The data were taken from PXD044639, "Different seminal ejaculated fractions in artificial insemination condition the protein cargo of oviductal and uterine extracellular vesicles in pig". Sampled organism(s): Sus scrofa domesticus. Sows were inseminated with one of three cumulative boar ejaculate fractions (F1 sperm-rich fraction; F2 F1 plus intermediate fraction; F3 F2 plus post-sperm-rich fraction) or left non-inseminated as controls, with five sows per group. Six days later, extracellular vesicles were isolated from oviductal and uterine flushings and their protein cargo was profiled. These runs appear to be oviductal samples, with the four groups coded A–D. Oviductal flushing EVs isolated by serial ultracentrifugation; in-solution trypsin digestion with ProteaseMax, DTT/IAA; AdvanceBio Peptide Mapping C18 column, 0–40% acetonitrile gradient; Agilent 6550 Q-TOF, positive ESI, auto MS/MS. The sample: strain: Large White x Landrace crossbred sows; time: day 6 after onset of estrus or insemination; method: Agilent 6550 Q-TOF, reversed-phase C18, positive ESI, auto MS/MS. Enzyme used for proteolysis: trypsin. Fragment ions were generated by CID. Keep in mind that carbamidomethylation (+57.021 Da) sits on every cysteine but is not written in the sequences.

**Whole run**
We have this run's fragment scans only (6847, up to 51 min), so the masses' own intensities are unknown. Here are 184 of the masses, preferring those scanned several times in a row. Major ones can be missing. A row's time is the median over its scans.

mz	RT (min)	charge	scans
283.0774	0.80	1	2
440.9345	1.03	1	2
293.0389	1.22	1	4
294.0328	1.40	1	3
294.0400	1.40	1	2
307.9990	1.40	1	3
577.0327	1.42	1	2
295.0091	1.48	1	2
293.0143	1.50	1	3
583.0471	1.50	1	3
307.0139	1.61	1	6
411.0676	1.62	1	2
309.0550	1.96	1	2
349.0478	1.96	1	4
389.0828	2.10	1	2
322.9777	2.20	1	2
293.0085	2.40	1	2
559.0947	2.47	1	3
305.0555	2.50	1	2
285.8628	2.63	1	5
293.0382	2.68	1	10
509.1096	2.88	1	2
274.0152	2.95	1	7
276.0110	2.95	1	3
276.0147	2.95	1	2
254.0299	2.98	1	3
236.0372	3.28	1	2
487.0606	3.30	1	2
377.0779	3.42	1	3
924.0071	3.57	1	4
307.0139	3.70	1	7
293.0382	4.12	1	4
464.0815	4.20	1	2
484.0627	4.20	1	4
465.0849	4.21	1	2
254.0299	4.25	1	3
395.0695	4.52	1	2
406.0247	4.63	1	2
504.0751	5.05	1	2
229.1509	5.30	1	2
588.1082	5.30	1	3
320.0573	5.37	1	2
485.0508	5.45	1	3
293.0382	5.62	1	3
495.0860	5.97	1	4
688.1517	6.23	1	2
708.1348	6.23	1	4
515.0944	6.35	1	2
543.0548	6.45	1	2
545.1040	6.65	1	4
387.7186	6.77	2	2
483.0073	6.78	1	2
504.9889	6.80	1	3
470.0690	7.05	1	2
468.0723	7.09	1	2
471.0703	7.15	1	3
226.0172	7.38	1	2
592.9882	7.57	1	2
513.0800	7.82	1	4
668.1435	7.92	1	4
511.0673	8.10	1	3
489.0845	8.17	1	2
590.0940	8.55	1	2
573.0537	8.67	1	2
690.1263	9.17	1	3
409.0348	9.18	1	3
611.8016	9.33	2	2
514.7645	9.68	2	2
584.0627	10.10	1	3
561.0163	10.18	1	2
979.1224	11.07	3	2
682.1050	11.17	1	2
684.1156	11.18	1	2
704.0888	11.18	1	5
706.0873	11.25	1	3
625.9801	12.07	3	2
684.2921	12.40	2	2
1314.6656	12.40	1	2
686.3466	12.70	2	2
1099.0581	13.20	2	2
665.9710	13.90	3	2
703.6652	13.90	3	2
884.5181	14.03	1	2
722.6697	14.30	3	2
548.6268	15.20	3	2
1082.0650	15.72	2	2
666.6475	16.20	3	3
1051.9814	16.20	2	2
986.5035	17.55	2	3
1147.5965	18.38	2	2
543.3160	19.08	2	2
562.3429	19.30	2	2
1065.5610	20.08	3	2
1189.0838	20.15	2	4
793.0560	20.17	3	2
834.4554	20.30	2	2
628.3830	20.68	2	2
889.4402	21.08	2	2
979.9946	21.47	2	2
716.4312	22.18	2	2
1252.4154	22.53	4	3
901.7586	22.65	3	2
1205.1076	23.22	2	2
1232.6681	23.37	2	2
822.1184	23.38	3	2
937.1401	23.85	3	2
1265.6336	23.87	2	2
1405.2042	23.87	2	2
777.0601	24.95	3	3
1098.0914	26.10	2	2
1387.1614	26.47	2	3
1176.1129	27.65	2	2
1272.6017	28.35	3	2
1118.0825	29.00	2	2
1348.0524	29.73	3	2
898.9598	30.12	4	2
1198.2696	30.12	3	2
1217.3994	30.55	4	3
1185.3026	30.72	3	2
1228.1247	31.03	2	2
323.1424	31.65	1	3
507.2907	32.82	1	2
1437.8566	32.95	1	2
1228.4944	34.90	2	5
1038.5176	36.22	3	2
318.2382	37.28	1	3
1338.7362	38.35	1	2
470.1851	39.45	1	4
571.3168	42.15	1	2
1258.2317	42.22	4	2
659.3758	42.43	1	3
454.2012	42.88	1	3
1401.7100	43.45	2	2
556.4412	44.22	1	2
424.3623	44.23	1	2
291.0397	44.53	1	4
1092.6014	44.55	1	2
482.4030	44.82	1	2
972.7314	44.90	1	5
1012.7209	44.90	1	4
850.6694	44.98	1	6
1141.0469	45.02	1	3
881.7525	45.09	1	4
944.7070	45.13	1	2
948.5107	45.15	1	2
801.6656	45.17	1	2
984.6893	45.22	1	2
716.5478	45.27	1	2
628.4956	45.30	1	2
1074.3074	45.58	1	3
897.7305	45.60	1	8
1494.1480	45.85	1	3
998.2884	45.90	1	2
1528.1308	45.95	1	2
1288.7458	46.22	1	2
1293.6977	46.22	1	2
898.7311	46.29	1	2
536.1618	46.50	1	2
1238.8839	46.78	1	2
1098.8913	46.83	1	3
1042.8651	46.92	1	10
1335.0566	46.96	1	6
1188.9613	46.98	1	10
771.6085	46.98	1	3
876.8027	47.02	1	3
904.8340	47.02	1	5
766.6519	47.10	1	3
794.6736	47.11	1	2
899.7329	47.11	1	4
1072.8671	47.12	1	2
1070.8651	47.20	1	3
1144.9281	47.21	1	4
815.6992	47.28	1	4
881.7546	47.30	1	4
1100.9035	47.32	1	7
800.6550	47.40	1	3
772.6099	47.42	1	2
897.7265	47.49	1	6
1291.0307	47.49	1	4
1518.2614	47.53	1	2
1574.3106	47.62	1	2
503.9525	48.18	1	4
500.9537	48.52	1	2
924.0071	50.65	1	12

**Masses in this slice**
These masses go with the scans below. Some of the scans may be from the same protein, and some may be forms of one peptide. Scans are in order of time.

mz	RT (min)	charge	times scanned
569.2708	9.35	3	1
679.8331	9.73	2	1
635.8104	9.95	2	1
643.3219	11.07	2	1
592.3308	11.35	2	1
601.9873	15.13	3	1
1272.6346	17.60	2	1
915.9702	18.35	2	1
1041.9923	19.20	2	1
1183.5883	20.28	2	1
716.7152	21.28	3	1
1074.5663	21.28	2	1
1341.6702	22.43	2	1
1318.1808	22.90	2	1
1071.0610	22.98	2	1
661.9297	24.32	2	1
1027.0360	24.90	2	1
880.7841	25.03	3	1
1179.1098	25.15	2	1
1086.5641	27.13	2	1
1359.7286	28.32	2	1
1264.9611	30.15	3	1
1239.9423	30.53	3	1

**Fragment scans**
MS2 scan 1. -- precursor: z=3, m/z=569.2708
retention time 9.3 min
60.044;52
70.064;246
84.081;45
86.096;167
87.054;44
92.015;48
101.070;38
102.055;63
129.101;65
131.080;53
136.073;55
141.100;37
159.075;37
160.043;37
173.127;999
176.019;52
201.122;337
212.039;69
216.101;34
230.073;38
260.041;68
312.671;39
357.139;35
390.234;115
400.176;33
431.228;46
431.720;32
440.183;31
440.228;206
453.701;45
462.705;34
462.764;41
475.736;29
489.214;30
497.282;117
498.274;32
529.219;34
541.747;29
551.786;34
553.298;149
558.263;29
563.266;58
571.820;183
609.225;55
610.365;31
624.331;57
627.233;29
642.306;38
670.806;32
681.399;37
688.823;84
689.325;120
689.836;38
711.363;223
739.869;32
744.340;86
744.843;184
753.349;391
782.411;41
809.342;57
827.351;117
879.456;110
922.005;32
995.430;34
Likeliest peptide: SLEGDHSTPASAYGSVK, probability 0.99
Fragment ions:
390.234 y(4)
553.298 y(5)
624.331 y(6)
312.671 y(6) 2+
711.363 y(7)
782.411 y(8)
879.456 y(9)
440.228 y(9) 2+
688.823 y(14) 2+
753.349 y(15) 2+
201.122 b(2)
827.351 b(8)
462.705 b(9) 2+
995.430 b(10)
541.747 b(11) 2+
129.101 y(1)-H2O
431.228 y(9)-H2O 2+
431.720 y(9)-NH3 2+
744.340 y(15)-H2O 2+
744.843 y(15)-NH3 2+
809.342 b(8)-H2O
453.701 b(9)-H2O 2+
489.214 b(10)-H2O 2+
60.044 a(1)
173.127 a(2)
563.266 p-H2O 3+
131.080 int(AS-CO)
159.075 int(AS)
70.064 imm. P
84.081 imm. K-NH3
86.096 imm. L/I
102.055 imm. E
136.073 imm. Y
689.325 y(14) 2+ M+1

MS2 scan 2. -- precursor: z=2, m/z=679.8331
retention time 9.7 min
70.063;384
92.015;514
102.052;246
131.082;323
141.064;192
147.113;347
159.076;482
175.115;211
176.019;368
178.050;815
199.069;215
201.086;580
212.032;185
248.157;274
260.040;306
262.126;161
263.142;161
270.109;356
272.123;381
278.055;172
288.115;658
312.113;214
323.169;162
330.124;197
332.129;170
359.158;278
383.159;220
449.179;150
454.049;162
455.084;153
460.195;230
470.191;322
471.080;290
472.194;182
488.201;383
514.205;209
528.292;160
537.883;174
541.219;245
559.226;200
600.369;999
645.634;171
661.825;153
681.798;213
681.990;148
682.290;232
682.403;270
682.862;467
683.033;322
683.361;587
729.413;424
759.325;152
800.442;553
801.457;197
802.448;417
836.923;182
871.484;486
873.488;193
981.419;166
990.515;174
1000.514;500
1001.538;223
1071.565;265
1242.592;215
Likeliest peptide: ASEAEAAEPAALTK, probability 0.99
Fragment ions:
147.113 y(1)
248.157 y(2)
600.369 y(6)
729.413 y(7)
800.442 y(8)
871.484 y(9)
1000.514 y(10)
1071.565 y(11)
159.076 b(2)
288.115 b(3)
359.158 b(4)
488.201 b(5)
559.226 b(6)
759.325 b(8)
141.064 b(2)-H2O
270.109 b(3)-H2O
470.191 b(5)-H2O
541.219 b(6)-H2O
131.082 a(2)
201.086 int(EA)
272.123 int(AEA)
70.063 imm. P

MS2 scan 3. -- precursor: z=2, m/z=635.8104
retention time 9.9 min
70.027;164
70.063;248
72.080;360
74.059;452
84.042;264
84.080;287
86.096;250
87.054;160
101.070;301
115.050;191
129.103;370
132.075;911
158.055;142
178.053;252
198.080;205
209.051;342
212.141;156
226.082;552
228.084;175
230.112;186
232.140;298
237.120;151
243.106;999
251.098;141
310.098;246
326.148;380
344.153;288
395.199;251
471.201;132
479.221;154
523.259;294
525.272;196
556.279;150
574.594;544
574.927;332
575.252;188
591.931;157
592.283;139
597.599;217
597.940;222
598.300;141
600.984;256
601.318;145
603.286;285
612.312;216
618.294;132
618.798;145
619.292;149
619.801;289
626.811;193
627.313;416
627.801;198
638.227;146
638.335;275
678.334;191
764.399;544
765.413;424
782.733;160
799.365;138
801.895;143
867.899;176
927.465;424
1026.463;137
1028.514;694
Likeliest peptide: NQTYQLQYGR, probability 0.99
Fragment ions:
232.140 y(2)
395.199 y(3)
523.259 y(4)
764.399 y(6)
927.465 y(7)
1028.514 y(8)
243.106 b(2)
344.153 b(3)
226.082 b(2)-NH3
326.148 b(3)-H2O
87.054 a(1)
626.811 p-H2O 2+
74.059 imm. T
84.042 imm. Q-NH3
86.096 imm. L/I
101.070 imm. Q

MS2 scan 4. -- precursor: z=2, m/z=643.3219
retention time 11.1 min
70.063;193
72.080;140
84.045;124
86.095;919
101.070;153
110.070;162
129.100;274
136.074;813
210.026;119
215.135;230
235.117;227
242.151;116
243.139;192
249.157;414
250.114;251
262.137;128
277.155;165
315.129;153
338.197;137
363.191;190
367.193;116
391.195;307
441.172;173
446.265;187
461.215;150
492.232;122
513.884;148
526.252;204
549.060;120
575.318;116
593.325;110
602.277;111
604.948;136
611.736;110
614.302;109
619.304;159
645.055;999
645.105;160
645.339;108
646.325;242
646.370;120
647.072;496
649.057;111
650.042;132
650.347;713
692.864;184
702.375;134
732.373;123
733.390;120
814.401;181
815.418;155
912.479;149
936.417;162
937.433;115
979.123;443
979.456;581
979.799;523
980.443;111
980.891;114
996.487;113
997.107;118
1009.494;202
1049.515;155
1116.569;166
Likeliest peptide: LYNYIQQDTK, probability 0.30
Fragment ions:
363.191 y(3)
619.304 y(5)
1009.494 y(8)
277.155 b(2)
391.195 b(3)
602.277 y(5)-NH3
249.157 a(2)
84.045 imm. Q-NH3
86.095 imm. L/I
101.070 imm. Q
136.074 imm. Y

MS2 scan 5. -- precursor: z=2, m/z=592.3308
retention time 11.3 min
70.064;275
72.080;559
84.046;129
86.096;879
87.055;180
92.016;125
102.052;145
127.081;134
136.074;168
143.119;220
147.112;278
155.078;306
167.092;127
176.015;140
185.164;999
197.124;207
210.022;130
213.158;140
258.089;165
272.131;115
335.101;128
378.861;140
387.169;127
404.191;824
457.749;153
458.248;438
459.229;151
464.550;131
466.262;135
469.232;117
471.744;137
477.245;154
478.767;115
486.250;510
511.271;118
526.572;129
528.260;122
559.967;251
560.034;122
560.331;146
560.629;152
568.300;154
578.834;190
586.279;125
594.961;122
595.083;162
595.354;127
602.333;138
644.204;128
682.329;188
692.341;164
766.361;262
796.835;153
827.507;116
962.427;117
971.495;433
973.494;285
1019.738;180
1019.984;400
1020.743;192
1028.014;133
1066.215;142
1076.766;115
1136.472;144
Likeliest peptide: IVGPSGAVVPCK, probability 0.90
Fragment ions:
147.112 y(1)
404.191 y(3)
602.333 y(5)
971.495 y(10)
486.250 y(10) 2+
213.158 b(2)
387.169 y(3)-NH3
477.245 y(10)-H2O 2+
185.164 a(2)
70.064 imm. P
72.080 imm. V
86.096 imm. L/I

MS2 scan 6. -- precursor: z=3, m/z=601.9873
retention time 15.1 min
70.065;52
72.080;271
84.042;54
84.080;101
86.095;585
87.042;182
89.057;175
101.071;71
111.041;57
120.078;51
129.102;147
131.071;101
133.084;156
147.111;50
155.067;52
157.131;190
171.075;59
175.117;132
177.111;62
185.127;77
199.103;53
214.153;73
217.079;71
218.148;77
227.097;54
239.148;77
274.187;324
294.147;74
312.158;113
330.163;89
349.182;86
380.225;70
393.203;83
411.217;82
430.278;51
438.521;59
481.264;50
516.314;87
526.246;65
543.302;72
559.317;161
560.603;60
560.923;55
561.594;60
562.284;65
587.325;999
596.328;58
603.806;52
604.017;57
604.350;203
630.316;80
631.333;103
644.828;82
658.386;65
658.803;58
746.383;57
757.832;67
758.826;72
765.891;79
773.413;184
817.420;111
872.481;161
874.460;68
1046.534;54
Likeliest peptide: FREELAALDKDIEVR, probability 0.99
Fragment ions:
175.117 y(1)
274.187 y(2)
516.314 y(4)
631.333 y(5)
380.225 y(6) 2+
874.460 y(7)
746.383 b(6)
817.420 b(7)
587.325 b(10) 2+
644.828 b(11) 2+
765.891 b(13) 2+
185.127 int(LA)
72.080 imm. V
84.080 imm. K-NH3
86.095 imm. L/I

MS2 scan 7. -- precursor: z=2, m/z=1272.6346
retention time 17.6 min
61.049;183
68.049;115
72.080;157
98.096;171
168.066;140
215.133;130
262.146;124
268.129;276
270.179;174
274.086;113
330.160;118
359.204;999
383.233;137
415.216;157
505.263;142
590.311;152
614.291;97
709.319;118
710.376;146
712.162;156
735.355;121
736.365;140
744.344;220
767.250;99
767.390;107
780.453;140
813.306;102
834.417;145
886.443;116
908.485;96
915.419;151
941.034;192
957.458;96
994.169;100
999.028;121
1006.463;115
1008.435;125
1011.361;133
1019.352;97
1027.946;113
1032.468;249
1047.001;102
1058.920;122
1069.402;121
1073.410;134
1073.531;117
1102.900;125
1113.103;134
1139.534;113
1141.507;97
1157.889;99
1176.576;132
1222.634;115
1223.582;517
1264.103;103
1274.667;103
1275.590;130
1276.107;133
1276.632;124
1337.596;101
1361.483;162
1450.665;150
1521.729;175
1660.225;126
Likeliest peptide: GLVEPVDVVDNADGTQTVNYVPSR, probability 0.60
Fragment ions:
359.204 y(3)
1521.729 y(14)
1073.531 y(20) 2+
270.179 b(3)
710.376 b(7)
1264.103 p-NH3 2+
72.080 imm. V

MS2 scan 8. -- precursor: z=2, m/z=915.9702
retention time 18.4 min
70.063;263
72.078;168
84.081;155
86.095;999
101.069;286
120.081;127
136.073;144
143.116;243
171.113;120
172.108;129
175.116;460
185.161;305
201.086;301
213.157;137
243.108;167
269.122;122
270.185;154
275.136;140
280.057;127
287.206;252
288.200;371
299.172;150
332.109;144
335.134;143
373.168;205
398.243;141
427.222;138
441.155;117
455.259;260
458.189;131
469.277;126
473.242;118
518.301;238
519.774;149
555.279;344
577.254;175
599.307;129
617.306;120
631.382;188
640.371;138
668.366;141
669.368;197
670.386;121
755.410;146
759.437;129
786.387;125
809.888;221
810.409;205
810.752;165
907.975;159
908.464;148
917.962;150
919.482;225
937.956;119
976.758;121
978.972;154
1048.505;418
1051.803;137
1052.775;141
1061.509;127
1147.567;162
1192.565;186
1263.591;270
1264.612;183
Likeliest peptide: VLGQGLADSACQLETLR, probability 0.99
Fragment ions:
175.116 y(1)
288.200 y(2)
518.301 y(4)
631.382 y(5)
759.437 y(6)
919.482 y(7)
1192.565 y(10)
1263.591 y(11)
809.888 y(15) 2+
213.157 b(2)
270.185 b(3)
398.243 b(4)
455.259 b(5)
185.161 a(2)
243.108 int(GQG)
299.172 int(LGQ)
72.078 imm. V
86.095 imm. L/I

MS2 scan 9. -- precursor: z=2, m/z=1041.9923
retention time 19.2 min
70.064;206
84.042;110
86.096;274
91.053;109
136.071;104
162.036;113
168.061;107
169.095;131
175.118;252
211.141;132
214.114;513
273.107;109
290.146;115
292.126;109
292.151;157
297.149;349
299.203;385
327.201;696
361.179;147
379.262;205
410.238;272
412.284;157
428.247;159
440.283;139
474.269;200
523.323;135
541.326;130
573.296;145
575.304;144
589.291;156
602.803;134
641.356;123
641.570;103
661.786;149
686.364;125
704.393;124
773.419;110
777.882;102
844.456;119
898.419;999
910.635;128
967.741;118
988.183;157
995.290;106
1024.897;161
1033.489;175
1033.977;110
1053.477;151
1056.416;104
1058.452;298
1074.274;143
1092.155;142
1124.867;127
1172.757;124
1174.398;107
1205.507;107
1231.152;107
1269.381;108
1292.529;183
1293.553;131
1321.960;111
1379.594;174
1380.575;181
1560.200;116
Likeliest peptide: AAALLTYSSFCPPDDLADR, probability 0.99
Fragment ions:
175.118 y(1)
290.146 y(2)
361.179 y(3)
474.269 y(4)
589.291 y(5)
898.419 y(8)
1058.452 y(9)
1205.507 y(10)
1292.529 y(11)
1379.594 y(12)
214.114 b(3)
327.201 b(4)
440.283 b(5)
541.326 b(6)
704.393 b(7)
523.323 b(6)-H2O
773.419 b(8)-H2O
1033.489 p-NH3 2+
70.064 imm. P
86.096 imm. L/I

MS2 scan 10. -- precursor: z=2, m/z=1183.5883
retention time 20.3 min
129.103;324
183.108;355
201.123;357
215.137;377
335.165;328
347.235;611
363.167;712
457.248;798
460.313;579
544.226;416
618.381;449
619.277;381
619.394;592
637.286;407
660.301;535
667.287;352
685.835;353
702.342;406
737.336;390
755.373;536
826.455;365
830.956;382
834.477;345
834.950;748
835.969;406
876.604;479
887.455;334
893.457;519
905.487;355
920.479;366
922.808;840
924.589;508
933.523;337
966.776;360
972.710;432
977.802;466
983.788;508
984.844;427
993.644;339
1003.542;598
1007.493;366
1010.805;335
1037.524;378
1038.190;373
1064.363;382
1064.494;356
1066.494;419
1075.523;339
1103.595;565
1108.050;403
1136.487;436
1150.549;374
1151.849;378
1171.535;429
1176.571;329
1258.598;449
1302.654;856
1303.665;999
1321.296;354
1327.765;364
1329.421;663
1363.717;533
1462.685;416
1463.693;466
Likeliest peptide: EVTFNSLLCPSDAGASEQLSLK, probability 0.60
Fragment ions:
460.313 y(4)
1003.542 y(10)
1302.654 y(13)
1462.685 y(14)
129.103 y(1)-H2O
660.301 b(6)-H2O
887.455 b(8)-NH3
201.123 a(2)
1303.665 y(13) M+1
1463.693 y(14) M+1

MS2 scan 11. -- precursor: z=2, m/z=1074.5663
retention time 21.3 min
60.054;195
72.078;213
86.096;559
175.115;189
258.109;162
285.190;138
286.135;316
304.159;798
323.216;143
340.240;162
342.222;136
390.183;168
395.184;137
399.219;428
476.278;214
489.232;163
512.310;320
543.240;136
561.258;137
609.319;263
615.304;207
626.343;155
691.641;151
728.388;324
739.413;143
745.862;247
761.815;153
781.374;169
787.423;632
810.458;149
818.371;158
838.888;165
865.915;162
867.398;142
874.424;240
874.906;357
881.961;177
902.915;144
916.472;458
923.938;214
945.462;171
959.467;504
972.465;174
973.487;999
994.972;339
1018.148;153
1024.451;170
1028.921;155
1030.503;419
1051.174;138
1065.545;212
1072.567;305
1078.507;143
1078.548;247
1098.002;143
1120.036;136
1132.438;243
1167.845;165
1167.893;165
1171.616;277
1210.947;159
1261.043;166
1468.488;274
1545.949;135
Likeliest peptide: DGLILNIASTGIHDLPVDER, probability 0.90
Fragment ions:
175.115 y(1)
304.159 y(2)
615.304 y(5)
728.388 y(6)
286.135 b(3)
399.219 b(4)
512.310 b(5)
626.343 b(6)
739.413 b(7)
810.458 b(8)
609.319 b(6)-NH3
1065.545 p-H2O 2+
72.078 imm. V
86.096 imm. L/I

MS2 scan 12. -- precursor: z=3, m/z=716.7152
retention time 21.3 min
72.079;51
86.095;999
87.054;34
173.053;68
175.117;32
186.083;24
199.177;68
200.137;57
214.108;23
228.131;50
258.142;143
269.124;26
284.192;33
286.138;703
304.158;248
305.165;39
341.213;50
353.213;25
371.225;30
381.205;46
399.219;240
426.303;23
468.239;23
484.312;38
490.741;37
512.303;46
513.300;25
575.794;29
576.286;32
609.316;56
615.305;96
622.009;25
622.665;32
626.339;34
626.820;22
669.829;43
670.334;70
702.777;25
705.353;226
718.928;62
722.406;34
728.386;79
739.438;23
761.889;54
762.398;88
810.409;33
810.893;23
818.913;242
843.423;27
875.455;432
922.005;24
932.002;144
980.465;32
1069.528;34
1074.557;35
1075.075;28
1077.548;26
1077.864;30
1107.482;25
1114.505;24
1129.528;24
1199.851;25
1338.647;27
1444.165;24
Same neutral mass as scan 11, at another charge and at about the same time. Shared peaks include that scan's b(3), b(4), b(5), b(6), y(1), y(2), y(5) and y(6).
Likeliest peptide: DGLILNIASTGIHDLPVDER, probability 0.99
Fragment ions:
175.117 y(1)
304.158 y(2)
615.305 y(5)
728.386 y(6)
843.423 y(7)
980.465 y(8)
490.741 y(8) 2+
575.794 y(10) 2+
1338.647 y(12)
669.829 y(12) 2+
705.353 y(13) 2+
761.889 y(14) 2+
818.913 y(15) 2+
875.455 y(16) 2+
932.002 y(17) 2+
173.053 b(2)
286.138 b(3)
399.219 b(4)
512.303 b(5)
626.339 b(6)
739.438 b(7)
810.409 y(15)-NH3 2+
381.205 b(4)-H2O
609.316 b(6)-NH3
722.406 b(7)-NH3
258.142 a(3)
371.225 a(4)
484.312 a(5)
1074.557 p 2+
200.137 int(LN-CO)
228.131 int(LN)
284.192 int(GLI)
341.213 int(ILN)
72.079 imm. V
86.095 imm. L/I
87.054 imm. N
670.334 y(12) 2+ M+1
762.398 y(14) 2+ M+1

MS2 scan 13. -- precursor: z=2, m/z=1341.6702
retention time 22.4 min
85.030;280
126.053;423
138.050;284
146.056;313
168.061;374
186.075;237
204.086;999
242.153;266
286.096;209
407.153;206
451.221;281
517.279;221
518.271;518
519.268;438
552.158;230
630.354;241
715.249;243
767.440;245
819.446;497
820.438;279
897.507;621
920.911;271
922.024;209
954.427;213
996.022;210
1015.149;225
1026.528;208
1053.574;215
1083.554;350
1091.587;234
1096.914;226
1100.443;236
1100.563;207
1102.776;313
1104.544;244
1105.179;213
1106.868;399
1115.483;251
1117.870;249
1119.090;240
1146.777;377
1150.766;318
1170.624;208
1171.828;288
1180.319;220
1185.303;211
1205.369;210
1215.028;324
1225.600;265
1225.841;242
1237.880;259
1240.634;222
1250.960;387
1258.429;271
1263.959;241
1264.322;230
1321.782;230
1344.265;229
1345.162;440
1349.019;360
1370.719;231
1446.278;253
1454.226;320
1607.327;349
Likeliest peptide: ELDLGSNGLGDAGIAELCPGLLSPASR, probability 0.60
Fragment ions:
517.279 y(5)
630.354 y(6)
897.507 y(9)
1170.624 y(11)
1370.719 y(13)

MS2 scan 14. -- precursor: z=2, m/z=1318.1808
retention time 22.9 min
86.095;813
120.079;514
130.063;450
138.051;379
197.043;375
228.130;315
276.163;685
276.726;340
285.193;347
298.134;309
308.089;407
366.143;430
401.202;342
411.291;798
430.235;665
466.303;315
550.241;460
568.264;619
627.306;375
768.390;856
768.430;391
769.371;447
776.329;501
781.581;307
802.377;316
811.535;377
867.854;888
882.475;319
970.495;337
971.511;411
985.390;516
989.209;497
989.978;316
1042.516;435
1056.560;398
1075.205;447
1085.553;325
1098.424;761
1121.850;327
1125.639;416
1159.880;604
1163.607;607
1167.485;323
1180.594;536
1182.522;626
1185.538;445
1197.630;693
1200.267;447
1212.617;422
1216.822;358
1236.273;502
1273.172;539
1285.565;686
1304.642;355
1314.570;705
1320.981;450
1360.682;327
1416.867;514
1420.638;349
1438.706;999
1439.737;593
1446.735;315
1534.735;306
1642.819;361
Likeliest peptide: LVALLDCGQNLPEPAYLSLYETR, probability 0.90
Fragment ions:
276.163 y(2)
568.264 y(4)
768.390 y(6)
1212.617 y(10)
1438.706 y(12)
970.495 b(9)
1197.630 b(11)
1534.735 y(13)-NH3
1180.594 b(11)-NH3
86.095 imm. L/I

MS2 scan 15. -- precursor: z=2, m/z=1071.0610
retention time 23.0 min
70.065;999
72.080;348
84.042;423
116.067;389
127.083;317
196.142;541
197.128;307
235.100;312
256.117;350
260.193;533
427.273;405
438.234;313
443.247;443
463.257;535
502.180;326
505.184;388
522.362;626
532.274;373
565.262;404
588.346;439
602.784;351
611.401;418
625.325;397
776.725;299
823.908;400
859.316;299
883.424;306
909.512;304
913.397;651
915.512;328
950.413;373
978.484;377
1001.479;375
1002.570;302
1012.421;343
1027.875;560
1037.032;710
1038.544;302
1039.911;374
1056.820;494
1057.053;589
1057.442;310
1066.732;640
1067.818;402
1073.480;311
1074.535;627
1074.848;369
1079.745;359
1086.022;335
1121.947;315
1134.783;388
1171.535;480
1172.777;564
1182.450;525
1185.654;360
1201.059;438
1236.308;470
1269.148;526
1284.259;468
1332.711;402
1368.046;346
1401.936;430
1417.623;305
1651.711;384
Likeliest peptide: LLTIVADLYEQEQYSDLK, probability 0.60
Fragment ions:
260.193 y(2)
625.325 y(5)
611.401 b(6)
1002.570 b(9)
522.362 b(5)-H2O
72.080 imm. V

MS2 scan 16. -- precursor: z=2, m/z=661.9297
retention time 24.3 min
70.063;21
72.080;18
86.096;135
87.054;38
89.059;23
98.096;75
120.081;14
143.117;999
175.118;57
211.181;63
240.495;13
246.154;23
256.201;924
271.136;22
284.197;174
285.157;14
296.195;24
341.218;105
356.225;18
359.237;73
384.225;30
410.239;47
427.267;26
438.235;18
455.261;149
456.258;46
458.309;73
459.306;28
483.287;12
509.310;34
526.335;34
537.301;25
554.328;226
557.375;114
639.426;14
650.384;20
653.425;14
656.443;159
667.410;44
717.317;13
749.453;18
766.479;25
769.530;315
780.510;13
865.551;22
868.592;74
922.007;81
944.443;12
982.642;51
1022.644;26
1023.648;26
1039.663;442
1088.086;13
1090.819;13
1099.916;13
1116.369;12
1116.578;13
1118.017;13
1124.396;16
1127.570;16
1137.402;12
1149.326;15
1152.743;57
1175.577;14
Likeliest peptide: no peptide assigned

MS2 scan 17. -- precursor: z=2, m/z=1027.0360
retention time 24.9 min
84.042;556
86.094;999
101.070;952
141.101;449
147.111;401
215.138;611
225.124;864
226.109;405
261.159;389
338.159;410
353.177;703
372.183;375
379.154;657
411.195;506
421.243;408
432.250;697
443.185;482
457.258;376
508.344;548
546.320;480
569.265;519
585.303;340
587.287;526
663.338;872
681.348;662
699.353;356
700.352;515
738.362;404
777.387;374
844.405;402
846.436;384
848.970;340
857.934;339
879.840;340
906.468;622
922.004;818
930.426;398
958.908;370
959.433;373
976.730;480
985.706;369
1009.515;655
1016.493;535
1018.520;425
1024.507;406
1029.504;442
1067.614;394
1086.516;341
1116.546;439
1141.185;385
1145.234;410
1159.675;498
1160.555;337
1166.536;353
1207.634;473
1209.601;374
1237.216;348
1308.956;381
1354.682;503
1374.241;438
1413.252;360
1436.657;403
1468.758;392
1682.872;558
Likeliest peptide: ELQGGTLFEADFSLLDGIK, probability 0.90
Fragment ions:
147.111 y(1)
432.250 y(4)
1207.634 y(11)
1354.682 y(12)
1682.872 y(16)
699.353 b(7)
846.436 b(8)
225.124 b(2)-H2O
353.177 b(3)-H2O
411.195 b(4)-NH3
569.265 b(6)-NH3
681.348 b(7)-H2O
1029.504 b(10)-NH3
215.138 a(2)
1018.520 p-NH3 2+
86.094 imm. L/I
101.070 imm. Q

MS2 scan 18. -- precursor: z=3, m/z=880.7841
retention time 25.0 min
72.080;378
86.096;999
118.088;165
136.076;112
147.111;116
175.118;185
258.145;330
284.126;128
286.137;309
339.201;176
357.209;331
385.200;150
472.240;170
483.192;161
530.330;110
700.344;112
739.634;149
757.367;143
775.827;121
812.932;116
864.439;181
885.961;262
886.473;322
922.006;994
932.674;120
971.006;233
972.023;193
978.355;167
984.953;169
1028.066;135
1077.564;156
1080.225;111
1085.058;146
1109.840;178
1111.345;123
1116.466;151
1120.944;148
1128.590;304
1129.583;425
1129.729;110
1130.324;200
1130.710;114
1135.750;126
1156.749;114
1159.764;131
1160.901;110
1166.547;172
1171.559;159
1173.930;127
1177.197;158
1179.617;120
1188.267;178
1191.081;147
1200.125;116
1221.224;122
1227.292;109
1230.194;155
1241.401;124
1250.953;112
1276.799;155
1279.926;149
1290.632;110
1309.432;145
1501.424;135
Likeliest peptide: N(deam)GLVSDLGIFDQVVSTGGGGHVELLR, probability 0.85
Fragment ions:
175.118 y(1)
530.330 y(4)
885.961 y(17) 2+
971.006 y(19) 2+
1085.058 y(21) 2+
1128.590 y(22) 2+
286.137 b(3)
385.200 b(4)
472.240 b(5)
700.344 b(7)
757.367 b(8)
1077.564 y(11)-H2O
258.145 a(3)
357.209 a(4)
72.080 imm. V
86.096 imm. L/I

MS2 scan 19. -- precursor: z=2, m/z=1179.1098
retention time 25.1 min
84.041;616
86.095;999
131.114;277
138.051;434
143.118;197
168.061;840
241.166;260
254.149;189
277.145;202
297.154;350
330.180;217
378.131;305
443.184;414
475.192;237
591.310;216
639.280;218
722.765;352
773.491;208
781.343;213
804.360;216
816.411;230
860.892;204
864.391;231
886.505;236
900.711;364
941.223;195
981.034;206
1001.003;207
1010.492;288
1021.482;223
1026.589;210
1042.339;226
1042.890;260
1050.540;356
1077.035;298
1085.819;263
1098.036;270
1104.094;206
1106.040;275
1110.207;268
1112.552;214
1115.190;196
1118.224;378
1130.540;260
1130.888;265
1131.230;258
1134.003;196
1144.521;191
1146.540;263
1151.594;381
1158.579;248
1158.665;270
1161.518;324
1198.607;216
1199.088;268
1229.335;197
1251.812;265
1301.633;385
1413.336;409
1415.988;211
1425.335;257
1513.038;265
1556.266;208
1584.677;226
Likeliest peptide: GKETEFSVDVSEYLGPLLFVK, probability 0.60; else TFIDSLVNFEKMRMIANTAR, probability 0.10
More than one peptide fits the precursor and some of the fragments.
Fragment ions, assuming the first:
773.491 y(7)
297.154 b(3)-H2O
860.892 b(16)-H2O 2+
86.095 imm. L/I

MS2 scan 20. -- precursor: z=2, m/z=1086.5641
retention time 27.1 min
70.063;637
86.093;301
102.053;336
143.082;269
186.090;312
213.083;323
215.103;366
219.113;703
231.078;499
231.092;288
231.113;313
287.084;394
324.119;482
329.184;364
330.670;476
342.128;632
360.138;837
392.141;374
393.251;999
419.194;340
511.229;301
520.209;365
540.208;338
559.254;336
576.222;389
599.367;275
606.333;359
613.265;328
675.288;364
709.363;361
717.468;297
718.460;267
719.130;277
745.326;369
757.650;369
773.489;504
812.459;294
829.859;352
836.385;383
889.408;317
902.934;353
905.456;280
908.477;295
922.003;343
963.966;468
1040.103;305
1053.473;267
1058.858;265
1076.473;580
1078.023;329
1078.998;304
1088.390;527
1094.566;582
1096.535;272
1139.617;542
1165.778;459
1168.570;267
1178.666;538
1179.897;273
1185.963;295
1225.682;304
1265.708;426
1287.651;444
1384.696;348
Likeliest peptide: ETEFSVDVSEYLGPLLFVK, probability 0.90
Fragment ions:
393.251 y(3)
773.489 y(7)
1178.666 y(10)
1265.708 y(11)
360.138 b(3)
213.083 b(2)-H2O
342.128 b(3)-H2O
576.222 b(5)-H2O
675.288 b(6)-H2O
70.063 imm. P

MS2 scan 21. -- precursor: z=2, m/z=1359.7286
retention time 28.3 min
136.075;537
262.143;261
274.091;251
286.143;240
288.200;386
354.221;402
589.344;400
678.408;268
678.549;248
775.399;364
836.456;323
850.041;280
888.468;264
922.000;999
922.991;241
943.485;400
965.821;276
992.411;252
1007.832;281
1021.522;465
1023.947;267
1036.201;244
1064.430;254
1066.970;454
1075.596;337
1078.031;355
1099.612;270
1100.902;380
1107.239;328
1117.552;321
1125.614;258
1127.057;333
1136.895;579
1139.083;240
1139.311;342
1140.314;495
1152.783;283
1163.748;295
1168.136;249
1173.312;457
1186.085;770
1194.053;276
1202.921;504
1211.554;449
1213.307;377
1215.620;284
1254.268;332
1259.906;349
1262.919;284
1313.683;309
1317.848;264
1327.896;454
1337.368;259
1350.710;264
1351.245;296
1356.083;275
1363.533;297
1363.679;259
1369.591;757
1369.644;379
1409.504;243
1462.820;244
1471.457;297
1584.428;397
Likeliest peptide: ILGLDYNVINEINEDSTLLTILDK, probability 0.60
Fragment ions:
262.143 y(2)
589.344 y(5)
888.468 b(8)
1350.710 p-H2O 2+
136.075 imm. Y

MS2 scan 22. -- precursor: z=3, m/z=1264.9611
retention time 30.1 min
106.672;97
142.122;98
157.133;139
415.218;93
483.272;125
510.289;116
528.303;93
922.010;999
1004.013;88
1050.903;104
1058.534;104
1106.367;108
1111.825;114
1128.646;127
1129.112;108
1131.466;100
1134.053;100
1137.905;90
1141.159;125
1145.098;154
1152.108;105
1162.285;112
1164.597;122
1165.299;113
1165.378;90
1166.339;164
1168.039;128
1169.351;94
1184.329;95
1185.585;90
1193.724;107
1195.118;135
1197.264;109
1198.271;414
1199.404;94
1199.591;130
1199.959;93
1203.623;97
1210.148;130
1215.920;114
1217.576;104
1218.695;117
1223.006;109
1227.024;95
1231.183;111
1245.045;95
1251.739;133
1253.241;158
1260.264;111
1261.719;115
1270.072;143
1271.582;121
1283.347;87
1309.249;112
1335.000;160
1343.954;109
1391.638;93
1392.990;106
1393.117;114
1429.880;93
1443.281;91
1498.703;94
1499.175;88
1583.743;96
Likeliest peptide: AIETLVGLLTDQPEEVLVN(deam)VVGALGECCQEHENR, probability 0.20; else AIETLVGLLTDQPEEVLVNVVGALGECCQEHEN(deam)R, probability 0.15; else AIETLVGLLTDQPEEVLVNVVGALGECCQ(deam)EHENR, probability 0.15
Positional isomers that this scan does not fully resolve.
Fragment ions, assuming the first:
1270.072 y(22) 2+
1391.638 y(24) 2+
1498.703 y(26) 2+
1583.743 y(28) 2+
415.218 b(4)
528.303 b(5)
510.289 b(5)-H2O
157.133 a(2)

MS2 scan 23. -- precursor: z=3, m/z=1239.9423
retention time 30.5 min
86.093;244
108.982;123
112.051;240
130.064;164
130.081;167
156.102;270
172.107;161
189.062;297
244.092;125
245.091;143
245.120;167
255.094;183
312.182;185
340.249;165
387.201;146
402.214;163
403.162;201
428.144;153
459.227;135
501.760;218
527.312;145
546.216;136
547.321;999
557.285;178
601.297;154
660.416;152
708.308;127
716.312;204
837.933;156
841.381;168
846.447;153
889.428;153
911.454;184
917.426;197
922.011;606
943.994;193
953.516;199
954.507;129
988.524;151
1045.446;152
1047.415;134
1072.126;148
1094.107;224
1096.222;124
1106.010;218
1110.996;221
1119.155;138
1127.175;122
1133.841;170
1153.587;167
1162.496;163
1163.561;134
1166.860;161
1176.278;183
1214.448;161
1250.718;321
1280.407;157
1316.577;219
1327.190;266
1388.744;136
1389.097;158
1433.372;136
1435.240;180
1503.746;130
Likeliest peptide: QYLAQEGVIDQISNIIVGADSDPFSSFYLPGFVK, probability 0.60
Fragment ions:
547.321 y(5)
660.416 y(6)
1388.744 y(12)
1503.746 y(13)
917.426 y(17) 2+
889.428 b(8)
953.516 y(8)-NH3
387.201 b(3)-H2O
459.227 b(4)-NH3
716.312 b(6)-NH3
244.092 int(GAD)
86.093 imm. L/I

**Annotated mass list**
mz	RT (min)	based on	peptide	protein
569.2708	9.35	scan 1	SLEGDHSTPASAYGSVK	ANXA2
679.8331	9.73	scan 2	ASEAEAAEPAALTK	BASP1
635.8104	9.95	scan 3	NQTYQLQYGR	ANXA4
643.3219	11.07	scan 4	LYNYIQQDTK (only a guess)	ANXA2, if the peptide is right
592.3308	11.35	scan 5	IVGPSGAVVPCK	FLNA
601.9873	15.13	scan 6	FREELAALDKDIEVR	ALOX15
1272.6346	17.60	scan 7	GLVEPVDVVDNADGTQTVNYVPSR (uncertain)	FLNA, if the peptide is right
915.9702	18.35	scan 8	VLGQGLADSACQLETLR	RNH1
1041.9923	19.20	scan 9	AAALLTYSSFCPPDDLADR	ALOX15
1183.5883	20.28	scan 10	EVTFNSLLCPSDAGASEQLSLK (uncertain)	A2M, if the peptide is right
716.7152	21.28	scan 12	DGLILNIASTGIHDLPVDER	ALOX15
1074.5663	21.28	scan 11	DGLILNIASTGIHDLPVDER	ALOX15
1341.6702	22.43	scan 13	ELDLGSNGLGDAGIAELCPGLLSPASR (uncertain)	RNH1, if the peptide is right
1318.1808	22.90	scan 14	LVALLDCGQNLPEPAYLSLYETR	ODAD2
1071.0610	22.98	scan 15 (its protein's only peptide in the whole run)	LLTIVADLYEQEQYSDLK (uncertain)	Rabankyrin-5 (A0A480XWR3), if the peptide is right (rests on one peptide)
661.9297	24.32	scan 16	unassigned	-
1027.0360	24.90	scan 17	ELQGGTLFEADFSLLDGIK	ALOX15
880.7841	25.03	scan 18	N(deam)GLVSDLGIFDQVVSTGGGGHVELLR	ALOX15
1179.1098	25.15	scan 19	GKETEFSVDVSEYLGPLLFVK (uncertain)	ALOX15, if the peptide is right
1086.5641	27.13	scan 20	ETEFSVDVSEYLGPLLFVK	ALOX15
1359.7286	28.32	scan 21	ILGLDYNVINEINEDSTLLTILDK (uncertain)	ODAD2, if the peptide is right
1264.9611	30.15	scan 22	AIETLVGLLTDQPEEVLVN(deam)VVGALGECCQEHENR (only a guess)	ODAD2, if the peptide is right
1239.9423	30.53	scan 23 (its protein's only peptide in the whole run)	QYLAQEGVIDQISNIIVGADSDPFSSFYLPGFVK (uncertain)	PSMD5, if the peptide is right (rests on one peptide)

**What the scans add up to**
- Scans 6, 9, 11, 12, 17, 18 and 20: 6 peptides of Polyunsaturated fatty acid lipoxygenase ALOX15 (ALOX15, P16469). These scans cover residues 46-64, 147-166, 268-286, 406-431, 433-451 and 627-641 of its 663 residues. Scan 19 may belong here too.